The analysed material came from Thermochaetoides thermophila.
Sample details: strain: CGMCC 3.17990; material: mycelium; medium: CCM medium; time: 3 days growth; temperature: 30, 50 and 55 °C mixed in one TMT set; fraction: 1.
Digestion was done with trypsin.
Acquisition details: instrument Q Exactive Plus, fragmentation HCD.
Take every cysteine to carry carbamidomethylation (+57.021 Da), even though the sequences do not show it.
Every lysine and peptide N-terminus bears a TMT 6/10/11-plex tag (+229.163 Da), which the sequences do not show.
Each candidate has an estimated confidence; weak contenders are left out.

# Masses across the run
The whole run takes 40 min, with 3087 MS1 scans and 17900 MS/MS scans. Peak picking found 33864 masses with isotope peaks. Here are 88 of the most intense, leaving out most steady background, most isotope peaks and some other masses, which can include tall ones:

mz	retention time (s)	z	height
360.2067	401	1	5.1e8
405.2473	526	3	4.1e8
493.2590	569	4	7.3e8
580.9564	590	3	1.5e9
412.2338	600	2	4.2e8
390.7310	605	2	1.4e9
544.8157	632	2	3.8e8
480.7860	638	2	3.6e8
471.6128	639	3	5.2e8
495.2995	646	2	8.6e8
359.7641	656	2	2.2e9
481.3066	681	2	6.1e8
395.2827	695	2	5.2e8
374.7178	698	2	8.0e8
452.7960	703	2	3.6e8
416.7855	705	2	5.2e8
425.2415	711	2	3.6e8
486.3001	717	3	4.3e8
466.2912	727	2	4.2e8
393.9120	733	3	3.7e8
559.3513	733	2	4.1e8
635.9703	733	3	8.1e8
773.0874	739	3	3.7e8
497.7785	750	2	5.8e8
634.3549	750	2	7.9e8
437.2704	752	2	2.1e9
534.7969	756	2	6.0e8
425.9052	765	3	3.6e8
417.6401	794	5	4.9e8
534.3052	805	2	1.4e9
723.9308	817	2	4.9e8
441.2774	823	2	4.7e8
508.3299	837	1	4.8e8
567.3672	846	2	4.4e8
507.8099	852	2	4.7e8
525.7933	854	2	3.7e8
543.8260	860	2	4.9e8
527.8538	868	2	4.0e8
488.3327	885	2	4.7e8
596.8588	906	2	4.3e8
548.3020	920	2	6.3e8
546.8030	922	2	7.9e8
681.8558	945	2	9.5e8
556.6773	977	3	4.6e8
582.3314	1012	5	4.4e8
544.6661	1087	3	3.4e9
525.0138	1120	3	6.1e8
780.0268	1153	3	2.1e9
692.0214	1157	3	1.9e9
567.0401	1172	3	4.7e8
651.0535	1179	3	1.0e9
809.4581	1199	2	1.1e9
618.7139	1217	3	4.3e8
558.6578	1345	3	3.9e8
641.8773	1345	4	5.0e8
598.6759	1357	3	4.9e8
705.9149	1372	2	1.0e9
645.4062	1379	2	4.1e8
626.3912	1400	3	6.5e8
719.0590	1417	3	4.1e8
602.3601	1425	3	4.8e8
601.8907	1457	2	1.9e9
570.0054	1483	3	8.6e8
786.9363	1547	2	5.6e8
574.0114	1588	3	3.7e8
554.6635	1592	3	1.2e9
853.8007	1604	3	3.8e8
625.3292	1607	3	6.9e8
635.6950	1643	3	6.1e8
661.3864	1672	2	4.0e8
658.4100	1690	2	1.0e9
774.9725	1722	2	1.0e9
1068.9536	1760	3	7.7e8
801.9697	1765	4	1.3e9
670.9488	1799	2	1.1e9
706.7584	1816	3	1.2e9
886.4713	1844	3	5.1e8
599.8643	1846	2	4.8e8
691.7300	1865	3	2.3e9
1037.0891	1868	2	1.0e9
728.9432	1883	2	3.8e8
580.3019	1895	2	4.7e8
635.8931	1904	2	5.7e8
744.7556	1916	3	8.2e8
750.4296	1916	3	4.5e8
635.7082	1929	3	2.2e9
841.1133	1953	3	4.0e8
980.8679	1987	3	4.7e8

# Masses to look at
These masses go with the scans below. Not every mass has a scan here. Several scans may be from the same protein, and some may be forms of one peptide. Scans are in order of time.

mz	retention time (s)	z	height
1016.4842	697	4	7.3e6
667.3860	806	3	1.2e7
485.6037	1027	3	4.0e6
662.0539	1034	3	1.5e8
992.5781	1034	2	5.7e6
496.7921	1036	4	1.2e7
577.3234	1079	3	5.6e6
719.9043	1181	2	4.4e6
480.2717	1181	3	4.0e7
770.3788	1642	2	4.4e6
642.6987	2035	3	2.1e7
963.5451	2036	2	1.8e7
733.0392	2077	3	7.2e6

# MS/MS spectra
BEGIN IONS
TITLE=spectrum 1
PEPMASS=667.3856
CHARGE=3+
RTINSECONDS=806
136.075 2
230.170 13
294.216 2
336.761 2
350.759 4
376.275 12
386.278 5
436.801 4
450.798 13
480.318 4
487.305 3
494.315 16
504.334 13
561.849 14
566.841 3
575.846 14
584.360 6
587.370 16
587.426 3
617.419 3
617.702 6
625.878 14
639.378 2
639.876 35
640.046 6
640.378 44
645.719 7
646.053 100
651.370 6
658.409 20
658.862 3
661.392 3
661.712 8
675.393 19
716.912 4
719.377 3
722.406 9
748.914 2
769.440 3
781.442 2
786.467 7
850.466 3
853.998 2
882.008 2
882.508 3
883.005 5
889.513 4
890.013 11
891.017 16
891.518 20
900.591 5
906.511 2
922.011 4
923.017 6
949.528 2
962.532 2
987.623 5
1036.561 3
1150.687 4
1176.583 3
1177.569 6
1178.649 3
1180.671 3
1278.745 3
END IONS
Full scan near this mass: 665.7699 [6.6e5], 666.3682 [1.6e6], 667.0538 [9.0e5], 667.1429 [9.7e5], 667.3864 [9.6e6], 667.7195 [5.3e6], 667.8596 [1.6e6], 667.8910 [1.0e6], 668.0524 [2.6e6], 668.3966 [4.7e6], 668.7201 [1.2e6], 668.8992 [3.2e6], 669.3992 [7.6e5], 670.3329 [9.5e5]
Ion assignments: 136.075: Y immonium, 230.170: whole tag, 294.216: b(1)^2, 350.759: b(2)^2, 376.275: y(1), 386.278: b(3)^2, 450.798: b(4)^2, 487.305: y(2)-NH3, 494.315: b(5)^2, 504.334: y(2), 566.841: b(6)-H2O^2, 575.846: b(6)^2, 587.370: y(3)-CH4SO, 587.426: b(1), 639.876: b(7)^2, 640.378: b(7)^2 13C, 646.053: p-CH4SO^3, 651.370: y(3), 658.409: y(4)-CH4SO, 661.712: p-NH3^3, 675.393: b(8)^2, 722.406: y(4), 748.914: b(9)^2, 786.467: y(5)-CH4SO, 850.466: y(5), 900.591: b(4), 949.528: y(6)-CH4SO, 987.623: b(5), 1036.561: y(7)-CH4SO, 1150.687: b(6), 1278.745: b(7)
Candidate: KLAESYQAM[Oxidation]QK
Conf.: very high
Close rivals: nothing close
Protein: Nascent polypeptide-associated complex subunit beta (CTHT_0014390, G0S1Q0, Chaetomium thermophilum)

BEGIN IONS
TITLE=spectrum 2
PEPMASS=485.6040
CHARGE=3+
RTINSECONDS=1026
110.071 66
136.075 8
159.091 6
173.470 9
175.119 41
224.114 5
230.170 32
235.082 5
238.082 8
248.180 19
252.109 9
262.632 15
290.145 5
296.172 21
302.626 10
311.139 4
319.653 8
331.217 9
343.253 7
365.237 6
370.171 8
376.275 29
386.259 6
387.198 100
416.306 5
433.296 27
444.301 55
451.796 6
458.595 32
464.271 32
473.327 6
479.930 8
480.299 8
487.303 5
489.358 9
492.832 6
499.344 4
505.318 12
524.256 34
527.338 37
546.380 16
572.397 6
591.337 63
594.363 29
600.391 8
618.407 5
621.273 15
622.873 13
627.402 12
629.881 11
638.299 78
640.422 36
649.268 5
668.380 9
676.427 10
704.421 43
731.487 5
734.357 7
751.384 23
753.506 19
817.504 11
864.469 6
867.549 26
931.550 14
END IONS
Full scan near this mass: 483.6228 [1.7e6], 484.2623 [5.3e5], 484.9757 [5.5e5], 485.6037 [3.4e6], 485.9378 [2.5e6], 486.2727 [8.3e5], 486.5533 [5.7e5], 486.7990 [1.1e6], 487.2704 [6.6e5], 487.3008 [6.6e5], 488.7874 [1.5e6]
Ion assignments: 110.071: H immonium, 175.119: y(1), 224.114: int NH-CO, 230.170: whole tag, 252.109: int NH, 262.632: y(4)^2, 290.145: y(2), 311.139: y(5)-NH3^2, 319.653: y(5)^2, 331.217: b(1), 370.171: y(3)-NH3, 387.198: y(3), 416.306: a(2), 444.301: b(2), 464.271: p-CH4SO^3, 479.930: p-NH3^3, 524.256: y(4), 527.338: b(3)-CH4SO, 591.337: b(3), 621.273: y(5)-NH3, 638.299: y(5), 640.422: b(4)-CH4SO, 676.427: a(4), 704.421: b(4), 734.357: y(6)-NH3, 751.384: y(6), 753.506: b(5)-CH4SO, 817.504: b(5), 864.469: y(7), 867.549: b(6)-CH4SO, 931.550: b(6)
Candidate: TLM[Oxidation]LLNHPDR
Conf.: very high
Close rivals: nothing close
Protein: Mitochondrial import inner membrane translocase subunit TIM14 (CTHT_0025290, G0S5X7, Chaetomium thermophilum)

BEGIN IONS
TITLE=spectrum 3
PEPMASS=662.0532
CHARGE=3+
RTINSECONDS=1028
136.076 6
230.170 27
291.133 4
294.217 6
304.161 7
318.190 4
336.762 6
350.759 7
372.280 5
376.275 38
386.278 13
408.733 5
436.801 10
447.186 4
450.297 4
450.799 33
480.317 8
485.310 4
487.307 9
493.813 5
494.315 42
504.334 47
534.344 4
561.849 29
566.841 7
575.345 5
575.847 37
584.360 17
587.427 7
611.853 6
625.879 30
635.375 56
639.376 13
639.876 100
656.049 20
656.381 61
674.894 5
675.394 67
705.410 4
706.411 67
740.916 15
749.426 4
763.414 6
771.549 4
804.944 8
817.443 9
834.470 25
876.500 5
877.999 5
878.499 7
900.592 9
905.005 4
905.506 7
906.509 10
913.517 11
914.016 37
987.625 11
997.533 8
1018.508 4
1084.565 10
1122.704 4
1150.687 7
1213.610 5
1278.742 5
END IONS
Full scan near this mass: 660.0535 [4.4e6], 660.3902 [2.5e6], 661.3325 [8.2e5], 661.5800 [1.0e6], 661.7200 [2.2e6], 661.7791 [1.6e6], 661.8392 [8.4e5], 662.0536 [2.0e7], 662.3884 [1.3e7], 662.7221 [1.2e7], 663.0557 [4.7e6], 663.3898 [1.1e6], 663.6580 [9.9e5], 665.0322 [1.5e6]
Compared with scan 1, this peptide measures about 16.00 Da lighter. Recurring here: that scan's b(5)^2, b(6), b(6)^2, b(7), b(7)^2, b(8)^2, y(1) and y(2). Shifted by that mass, divided by the ion's charge: that scan's b(9)^2 to 740.916, y(3) to 635.375, y(4) to 706.411, y(5) to 834.470.
Ion assignments: 136.076: Y immonium, 230.170: whole tag, 294.217: b(1)^2, 318.190: y(3)^2, 350.759: b(2)^2, 376.275: y(1), 386.278: b(3)^2, 450.799: b(4)^2, 485.310: b(5)-H2O^2, 487.307: y(2)-NH3, 494.315: b(5)^2, 504.334: y(2), 566.841: b(6)-H2O^2, 575.847: b(6)^2, 587.427: b(1), 635.375: y(3), 639.876: b(7)^2, 656.049: p-H2O^3, 656.381: p-NH3^3, 675.394: b(8)^2, 706.411: y(4), 740.916: b(9)^2, 771.549: b(3), 804.944: b(10)^2, 817.443: y(5)-NH3, 834.470: y(5), 900.592: b(4), 987.625: b(5), 997.533: y(6), 1084.565: y(7), 1150.687: b(6), 1213.610: y(8), 1278.742: b(7)
Candidate: KLAESYQAMQK
Conf.: very high
Close rivals: nothing close
Protein: Nascent polypeptide-associated complex subunit beta (CTHT_0014390, G0S1Q0, Chaetomium thermophilum)

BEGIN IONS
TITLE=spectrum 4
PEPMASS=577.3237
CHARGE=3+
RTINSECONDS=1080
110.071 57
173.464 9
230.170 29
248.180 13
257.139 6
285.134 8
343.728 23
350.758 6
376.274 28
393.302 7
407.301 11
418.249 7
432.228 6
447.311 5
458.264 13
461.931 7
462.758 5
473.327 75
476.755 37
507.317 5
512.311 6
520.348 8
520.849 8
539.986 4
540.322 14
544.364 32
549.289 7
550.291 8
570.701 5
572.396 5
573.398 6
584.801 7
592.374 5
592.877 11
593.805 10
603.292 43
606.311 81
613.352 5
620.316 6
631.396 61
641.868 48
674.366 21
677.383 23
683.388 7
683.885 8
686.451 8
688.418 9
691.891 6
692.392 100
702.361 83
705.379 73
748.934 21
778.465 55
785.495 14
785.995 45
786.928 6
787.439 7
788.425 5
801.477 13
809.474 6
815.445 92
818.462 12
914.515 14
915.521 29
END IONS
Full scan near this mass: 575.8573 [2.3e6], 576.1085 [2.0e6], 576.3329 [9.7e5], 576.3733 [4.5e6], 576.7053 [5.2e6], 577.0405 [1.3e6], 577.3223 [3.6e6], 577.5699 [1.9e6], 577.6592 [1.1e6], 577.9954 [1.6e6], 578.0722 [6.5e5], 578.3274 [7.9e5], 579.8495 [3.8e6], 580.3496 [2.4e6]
Ion assignments: 110.071: H immonium, 230.170: whole tag, 257.139: int HF-CO, 285.134: int HF, 376.274: y(1), 432.228: b(2), 458.264: y(6)^2, 473.327: y(2), 476.755: b(7)^2, 544.364: y(3), 550.291: b(8)^2, 584.801: b(9)-H2O^2, 593.805: b(9)^2, 603.292: b(4), 620.316: b(10)-H2O^2, 631.396: y(4), 674.366: a(5), 702.361: b(5), 778.465: y(5), 815.445: b(6), 915.521: y(6)
Candidate: SDGNVIHFSAPK
Conf.: very high
Close rivals: nothing close
Protein: Nascent polypeptide-associated complex subunit beta (CTHT_0014390, G0S1Q0, Chaetomium thermophilum)

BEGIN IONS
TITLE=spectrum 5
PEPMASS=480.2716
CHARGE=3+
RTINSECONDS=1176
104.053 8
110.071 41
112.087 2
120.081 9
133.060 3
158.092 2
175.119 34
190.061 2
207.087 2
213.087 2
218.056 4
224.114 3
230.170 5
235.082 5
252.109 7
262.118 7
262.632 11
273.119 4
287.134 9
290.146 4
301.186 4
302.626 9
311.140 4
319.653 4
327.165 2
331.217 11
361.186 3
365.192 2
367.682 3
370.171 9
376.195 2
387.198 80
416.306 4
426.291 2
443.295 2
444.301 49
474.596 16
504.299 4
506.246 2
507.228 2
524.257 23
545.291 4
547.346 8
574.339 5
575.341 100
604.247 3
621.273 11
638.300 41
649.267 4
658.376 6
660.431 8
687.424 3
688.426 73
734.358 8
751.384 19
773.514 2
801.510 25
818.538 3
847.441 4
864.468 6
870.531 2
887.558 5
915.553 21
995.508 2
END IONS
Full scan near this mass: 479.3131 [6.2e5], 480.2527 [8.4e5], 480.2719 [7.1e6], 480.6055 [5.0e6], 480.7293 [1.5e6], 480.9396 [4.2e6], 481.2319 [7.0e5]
Compared with scan 2, the neutral mass is about 16.00 Da lighter. Recurring here: scan 2's y(2), y(3), y(4), y(4)^2, y(5), y(5)^2, y(6) and y(7). Shifted by that mass: scan 2's b(3) to 575.341, b(4) to 688.426, b(5) to 801.510, b(6) to 915.553.
Ion assignments: 104.053: M immonium, 110.071: H immonium, 112.087: R-NH3 immonium, 158.092: y(1)-NH3, 175.119: y(1), 213.087: int PD, 224.114: int NH-CO, 230.170: whole tag, 252.109: int NH, 262.632: y(4)^2, 273.119: y(2)-NH3, 290.146: y(2), 311.140: y(5)-NH3^2, 319.653: y(5)^2, 331.217: b(1), 365.192: int LNH, 367.682: y(6)-NH3^2, 370.171: y(3)-NH3, 376.195: y(6)^2, 387.198: y(3), 416.306: a(2), 426.291: b(2)-H2O, 444.301: b(2), 474.596: p-NH3^3, 506.246: y(4)-H2O, 507.228: y(4)-NH3, 524.257: y(4), 547.346: a(3), 575.341: b(3), 621.273: y(5)-NH3, 638.300: y(5), 660.431: a(4), 688.426: b(4), 734.358: y(6)-NH3, 751.384: y(6), 773.514: a(5), 801.510: b(5), 847.441: y(7)-NH3, 864.468: y(7), 887.558: a(6), 915.553: b(6), 995.508: y(8)
Candidate: TLMLLNHPDR
Conf.: very high
Close rivals: nothing close
Protein: Mitochondrial import inner membrane translocase subunit TIM14 (CTHT_0025290, G0S5X7, Chaetomium thermophilum)

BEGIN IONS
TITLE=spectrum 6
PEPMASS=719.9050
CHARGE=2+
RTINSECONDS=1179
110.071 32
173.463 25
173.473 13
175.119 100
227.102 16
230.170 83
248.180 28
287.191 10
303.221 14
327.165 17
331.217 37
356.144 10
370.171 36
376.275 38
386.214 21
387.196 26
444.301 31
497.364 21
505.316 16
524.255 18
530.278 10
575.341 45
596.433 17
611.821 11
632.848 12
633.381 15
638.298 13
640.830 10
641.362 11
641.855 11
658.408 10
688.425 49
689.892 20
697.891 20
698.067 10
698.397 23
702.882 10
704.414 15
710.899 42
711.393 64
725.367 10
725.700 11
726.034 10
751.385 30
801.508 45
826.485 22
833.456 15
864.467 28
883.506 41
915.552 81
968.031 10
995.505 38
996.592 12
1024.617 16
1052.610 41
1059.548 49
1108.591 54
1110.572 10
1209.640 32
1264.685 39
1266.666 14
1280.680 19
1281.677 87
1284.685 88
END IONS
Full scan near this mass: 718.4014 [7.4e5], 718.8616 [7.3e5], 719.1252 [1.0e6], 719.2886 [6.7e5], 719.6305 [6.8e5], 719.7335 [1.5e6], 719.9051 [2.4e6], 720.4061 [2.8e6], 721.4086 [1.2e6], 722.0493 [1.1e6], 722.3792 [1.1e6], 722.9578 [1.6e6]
Same neutral mass as scan 5, in a different charge state and at about the same time. Shared peaks include that scan's b(6), y(1), y(3), y(4), y(5), y(6), y(7) and y(8).
Ion assignments: 110.071: H immonium, 175.119: y(1), 230.170: whole tag, 303.221: a(1), 331.217: b(1), 370.171: y(3)-NH3, 387.196: y(3), 444.301: b(2), 524.255: y(4), 575.341: b(3), 632.848: b(9)^2, 638.298: y(5), 688.425: b(4), 710.899: p-H2O^2, 711.393: p-NH3^2, 751.385: y(6), 801.508: b(5), 864.467: y(7), 915.552: b(6), 995.505: y(8), 1024.617: a(7), 1052.610: b(7), 1108.591: y(9), 1264.685: b(9)
Candidate: TLMLLNHPDR
Conf.: very high
Close rivals: nothing close
Protein: Mitochondrial import inner membrane translocase subunit TIM14 (CTHT_0025290, G0S5X7, Chaetomium thermophilum)

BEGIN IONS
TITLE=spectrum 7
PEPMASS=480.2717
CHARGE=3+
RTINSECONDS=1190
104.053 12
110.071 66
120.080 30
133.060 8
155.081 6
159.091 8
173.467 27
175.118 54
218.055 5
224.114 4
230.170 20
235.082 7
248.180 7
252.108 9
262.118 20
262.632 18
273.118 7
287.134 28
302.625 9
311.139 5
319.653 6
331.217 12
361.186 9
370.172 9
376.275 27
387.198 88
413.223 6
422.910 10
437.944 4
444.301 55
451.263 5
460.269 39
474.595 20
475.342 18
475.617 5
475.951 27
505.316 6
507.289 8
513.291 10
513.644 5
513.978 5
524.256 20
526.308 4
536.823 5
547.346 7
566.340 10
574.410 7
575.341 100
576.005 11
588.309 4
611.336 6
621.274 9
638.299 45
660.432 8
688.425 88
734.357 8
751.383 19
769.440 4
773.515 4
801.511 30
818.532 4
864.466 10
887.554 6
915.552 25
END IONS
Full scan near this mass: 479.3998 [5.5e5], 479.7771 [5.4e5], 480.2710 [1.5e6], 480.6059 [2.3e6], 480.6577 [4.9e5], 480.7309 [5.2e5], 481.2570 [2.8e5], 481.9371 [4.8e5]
Same precursor as scan 5 and at about the same time. The peaks in common include that scan's y(1), y(3), y(4), y(4)^2, y(5), y(5)^2, y(6) and y(7).
Ion assignments: 104.053: M immonium, 110.071: H immonium, 175.118: y(1), 224.114: int NH-CO, 230.170: whole tag, 252.108: int NH, 262.632: y(4)^2, 273.118: y(2)-NH3, 311.139: y(5)-NH3^2, 319.653: y(5)^2, 331.217: b(1), 370.172: y(3)-NH3, 387.198: y(3), 444.301: b(2), 474.595: p-NH3^3, 524.256: y(4), 547.346: a(3), 575.341: b(3), 621.274: y(5)-NH3, 638.299: y(5), 660.432: a(4), 688.425: b(4), 734.357: y(6)-NH3, 751.383: y(6), 773.515: a(5), 801.511: b(5), 864.466: y(7), 887.554: a(6), 915.552: b(6)
Candidate: TLMLLNHPDR
Conf.: very high
Close rivals: nothing close
Protein: Mitochondrial import inner membrane translocase subunit TIM14 (CTHT_0025290, G0S5X7, Chaetomium thermophilum)

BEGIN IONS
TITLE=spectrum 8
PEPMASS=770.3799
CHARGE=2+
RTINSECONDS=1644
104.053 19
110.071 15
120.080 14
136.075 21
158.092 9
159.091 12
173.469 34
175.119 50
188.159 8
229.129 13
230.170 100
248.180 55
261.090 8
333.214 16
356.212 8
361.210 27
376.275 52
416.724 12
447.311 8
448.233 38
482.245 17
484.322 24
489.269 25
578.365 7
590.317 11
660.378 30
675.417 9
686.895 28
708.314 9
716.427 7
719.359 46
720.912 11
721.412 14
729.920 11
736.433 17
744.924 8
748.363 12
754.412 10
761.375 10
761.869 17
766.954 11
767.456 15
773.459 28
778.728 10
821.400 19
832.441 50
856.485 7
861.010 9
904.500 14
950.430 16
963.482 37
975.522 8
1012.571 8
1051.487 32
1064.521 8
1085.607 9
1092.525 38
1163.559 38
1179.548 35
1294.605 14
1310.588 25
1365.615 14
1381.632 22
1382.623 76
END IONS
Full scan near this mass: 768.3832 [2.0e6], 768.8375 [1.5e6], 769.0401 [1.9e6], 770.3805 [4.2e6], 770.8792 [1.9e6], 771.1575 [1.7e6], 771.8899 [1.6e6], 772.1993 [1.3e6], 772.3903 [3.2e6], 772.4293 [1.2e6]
Ion assignments: 104.053: M immonium, 158.092: y(1)-NH3, 175.119: y(1), 229.129: y(2)-NH3, 230.170: whole tag, 261.090: int ME, 333.214: a(1), 361.210: b(1), 448.233: y(4), 489.269: b(2), 590.317: b(3), 708.314: y(6), 719.359: b(4), 761.375: p-H2O^2, 761.869: p-NH3^2, 821.400: y(7), 832.441: b(5), 963.482: b(6), 1051.487: y(9), 1092.525: b(7), 1163.559: b(8), 1179.548: y(10), 1294.605: b(9)
Candidate: MQTELMEAMAR
Conf.: very high
Close rivals: nothing close
Protein: Putative bhlh/zip transcription factor (CTHT_0009920, G0S0G3, Chaetomium thermophilum)

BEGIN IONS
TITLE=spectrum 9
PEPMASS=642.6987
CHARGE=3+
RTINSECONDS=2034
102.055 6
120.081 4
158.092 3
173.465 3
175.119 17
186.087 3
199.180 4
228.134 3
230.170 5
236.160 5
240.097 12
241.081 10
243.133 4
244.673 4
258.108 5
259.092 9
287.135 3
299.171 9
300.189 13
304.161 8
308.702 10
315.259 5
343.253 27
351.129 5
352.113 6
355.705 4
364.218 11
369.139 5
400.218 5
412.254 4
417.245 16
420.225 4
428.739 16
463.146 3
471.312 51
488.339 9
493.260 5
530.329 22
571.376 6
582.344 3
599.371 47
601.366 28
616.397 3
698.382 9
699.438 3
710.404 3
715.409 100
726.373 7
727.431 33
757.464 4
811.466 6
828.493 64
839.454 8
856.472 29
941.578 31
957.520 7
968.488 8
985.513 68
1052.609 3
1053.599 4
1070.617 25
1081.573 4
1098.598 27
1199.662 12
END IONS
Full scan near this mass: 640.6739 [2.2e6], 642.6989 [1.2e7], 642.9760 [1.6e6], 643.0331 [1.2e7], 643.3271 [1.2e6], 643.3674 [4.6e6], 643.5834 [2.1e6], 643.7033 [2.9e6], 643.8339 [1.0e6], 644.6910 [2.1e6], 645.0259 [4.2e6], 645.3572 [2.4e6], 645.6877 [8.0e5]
Ion assignments: 102.055: E immonium, 158.092: y(1)-NH3, 175.119: y(1), 186.087: int NA, 228.134: int IN, 230.170: whole tag, 240.097: int QE-H2O, 241.081: int EE-H2O, 243.133: int EL, 258.108: int QE, 259.092: int EE, 287.135: y(2)-NH3, 299.171: int INA, 304.161: y(2), 315.259: a(1), 343.253: b(1), 400.218: y(3)-NH3, 412.254: int LINA, 417.245: y(3), 471.312: b(2), 530.329: y(4), 571.376: a(3), 582.344: b(3)-NH3, 599.371: b(3), 601.366: y(5), 698.382: y(6)-NH3, 699.438: a(4), 710.404: b(4)-NH3, 715.409: y(6), 727.431: b(4), 811.466: y(7)-NH3, 828.493: y(7), 856.472: b(5), 941.578: y(8), 957.520: a(6), 968.488: b(6)-NH3, 985.513: b(6), 1052.609: y(9)-H2O, 1053.599: y(9)-NH3, 1070.617: y(9), 1081.573: b(7)-NH3, 1098.598: b(7), 1199.662: y(10)
Candidate: IQQQEELINALLER
Conf.: very high
Close rivals: nothing close
Protein: Putative bhlh/zip transcription factor (CTHT_0009920, G0S0G3, Chaetomium thermophilum)

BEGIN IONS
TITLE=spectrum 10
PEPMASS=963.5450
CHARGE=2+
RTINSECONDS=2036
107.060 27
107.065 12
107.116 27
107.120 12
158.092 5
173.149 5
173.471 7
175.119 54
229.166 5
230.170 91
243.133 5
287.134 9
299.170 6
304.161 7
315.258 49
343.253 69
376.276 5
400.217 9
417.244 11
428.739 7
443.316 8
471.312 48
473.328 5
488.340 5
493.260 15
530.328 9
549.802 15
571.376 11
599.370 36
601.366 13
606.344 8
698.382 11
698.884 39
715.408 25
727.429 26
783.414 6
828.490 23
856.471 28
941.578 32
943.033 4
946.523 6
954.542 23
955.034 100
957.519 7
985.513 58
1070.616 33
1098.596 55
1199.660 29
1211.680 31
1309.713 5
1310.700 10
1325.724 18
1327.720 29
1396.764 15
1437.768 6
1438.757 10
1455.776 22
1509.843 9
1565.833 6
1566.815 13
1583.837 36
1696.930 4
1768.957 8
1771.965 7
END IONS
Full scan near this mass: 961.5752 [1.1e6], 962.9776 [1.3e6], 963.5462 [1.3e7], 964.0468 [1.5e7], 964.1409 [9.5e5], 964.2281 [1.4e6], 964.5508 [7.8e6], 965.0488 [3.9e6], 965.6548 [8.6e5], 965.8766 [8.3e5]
The same neutral mass as scan 9, at another charge and at about the same time. Shared peaks include scan 9's y(3), y(4), y(5), y(6), y(7), y(8), y(9) and y(10).
Ion assignments: 158.092: y(1)-NH3, 175.119: y(1), 230.170: whole tag, 243.133: int EL, 287.134: y(2)-NH3, 299.170: int INA, 304.161: y(2), 315.258: a(1), 343.253: b(1), 400.217: y(3)-NH3, 417.244: y(3), 443.316: a(2), 471.312: b(2), 530.328: y(4), 571.376: a(3), 599.370: b(3), 601.366: y(5), 698.382: y(6)-NH3, 715.408: y(6), 727.429: b(4), 783.414: y(13)-H2O^2, 828.490: y(7), 856.471: b(5), 941.578: y(8), 954.542: p-H2O^2, 955.034: p-NH3^2, 957.519: a(6), 985.513: b(6), 1070.616: y(9), 1098.596: b(7), 1199.660: y(10), 1211.680: b(8), 1309.713: y(11)-H2O, 1310.700: y(11)-NH3, 1325.724: b(9), 1327.720: y(11), 1396.764: b(10), 1437.768: y(12)-H2O, 1438.757: y(12)-NH3, 1455.776: y(12), 1509.843: b(11), 1565.833: y(13)-H2O, 1566.815: y(13)-NH3, 1583.837: y(13)
Candidate: IQQQEELINALLER
Conf.: very high
Close rivals: nothing close
Protein: Putative bhlh/zip transcription factor (CTHT_0009920, G0S0G3, Chaetomium thermophilum)

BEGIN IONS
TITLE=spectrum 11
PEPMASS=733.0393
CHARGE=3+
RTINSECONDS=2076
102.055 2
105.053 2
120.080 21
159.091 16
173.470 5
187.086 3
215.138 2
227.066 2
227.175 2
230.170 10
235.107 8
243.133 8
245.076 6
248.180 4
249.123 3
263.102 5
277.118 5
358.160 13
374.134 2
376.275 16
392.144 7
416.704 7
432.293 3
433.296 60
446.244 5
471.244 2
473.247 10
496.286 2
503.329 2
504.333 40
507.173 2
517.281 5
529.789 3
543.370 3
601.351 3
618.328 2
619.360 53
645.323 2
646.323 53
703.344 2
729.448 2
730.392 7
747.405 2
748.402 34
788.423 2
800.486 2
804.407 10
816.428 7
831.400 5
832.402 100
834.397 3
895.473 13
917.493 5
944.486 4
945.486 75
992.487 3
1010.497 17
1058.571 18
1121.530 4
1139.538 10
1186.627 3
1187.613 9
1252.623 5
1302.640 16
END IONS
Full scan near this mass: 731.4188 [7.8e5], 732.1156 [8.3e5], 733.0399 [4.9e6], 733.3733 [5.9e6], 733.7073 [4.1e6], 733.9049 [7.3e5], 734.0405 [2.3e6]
Ion assignments: 102.055: E immonium, 120.080: F immonium, 159.091: W immonium, 215.138: int LE-CO, 227.066: int ED-H2O, 227.175: int IL, 230.170: whole tag, 235.107: int DF-CO, 243.133: int LE, 245.076: int ED, 249.123: int FE-CO, 263.102: int DF, 277.118: int FE, 358.160: int LED, 374.134: int EDF-H2O, 376.275: y(1), 392.144: int EDF, 433.296: y(2), 446.244: b(2), 471.244: int ILED, 504.333: y(3), 507.173: int DFED, 517.281: b(3), 601.351: y(4)-H2O, 618.328: a(4), 619.360: y(4), 646.323: b(4), 730.392: y(5)-H2O, 748.402: y(5), 804.407: a(5), 832.402: b(5), 895.473: y(6), 917.493: a(6), 945.486: b(6), 992.487: y(7)-H2O, 1010.497: y(7), 1058.571: b(7), 1121.530: y(8)-H2O, 1139.538: y(8), 1187.613: b(8), 1252.623: y(9), 1302.640: b(9)
Candidate: TDAEWILEDFEDAGK
Conf.: very high
Close rivals: nothing close
Protein: Putative aspergillopepsin protein (CTHT_0055550, G0SC15, Chaetomium thermophilum)

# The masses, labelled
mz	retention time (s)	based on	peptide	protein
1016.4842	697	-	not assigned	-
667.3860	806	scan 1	KLAESYQAM[Oxidation]QK	Nascent polypeptide-associated complex subunit beta (G0S1Q0)
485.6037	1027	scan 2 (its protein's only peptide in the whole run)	TLM[Oxidation]LLNHPDR	Mitochondrial import inner membrane translocase subunit TIM14 (G0S5X7) (rests on one peptide)
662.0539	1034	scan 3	KLAESYQAMQK	Nascent polypeptide-associated complex subunit beta (G0S1Q0)
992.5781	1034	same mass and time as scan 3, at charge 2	KLAESYQAMQK	Nascent polypeptide-associated complex subunit beta (G0S1Q0)
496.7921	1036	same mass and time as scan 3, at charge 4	KLAESYQAMQK	Nascent polypeptide-associated complex subunit beta (G0S1Q0)
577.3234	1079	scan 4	SDGNVIHFSAPK	Nascent polypeptide-associated complex subunit beta (G0S1Q0)
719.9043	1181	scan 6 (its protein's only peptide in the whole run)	TLMLLNHPDR	Mitochondrial import inner membrane translocase subunit TIM14 (G0S5X7) (rests on one peptide)
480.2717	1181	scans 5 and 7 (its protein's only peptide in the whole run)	TLMLLNHPDR	Mitochondrial import inner membrane translocase subunit TIM14 (G0S5X7) (rests on one peptide)
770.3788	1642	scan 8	MQTELMEAMAR	Putative bhlh/zip transcription factor (G0S0G3)
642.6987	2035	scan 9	IQQQEELINALLER	Putative bhlh/zip transcription factor (G0S0G3)
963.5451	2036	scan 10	IQQQEELINALLER	Putative bhlh/zip transcription factor (G0S0G3)
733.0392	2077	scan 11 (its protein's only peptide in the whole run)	TDAEWILEDFEDAGK	Putative aspergillopepsin protein (G0SC15) (rests on one peptide)

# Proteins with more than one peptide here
- Scans 1, 3 and 4: 2 peptides of Nascent polypeptide-associated complex subunit beta (CTHT_0014390, G0S1Q0, Chaetomium thermophilum). These scans cover residues 102-113 and 155-165 of its 215 residues.
- Scans 8, 9 and 10: 2 peptides of Putative bhlh/zip transcription factor (CTHT_0009920, G0S0G3, Chaetomium thermophilum). These scans cover residues 397-410 and 425-435 of its 536 residues.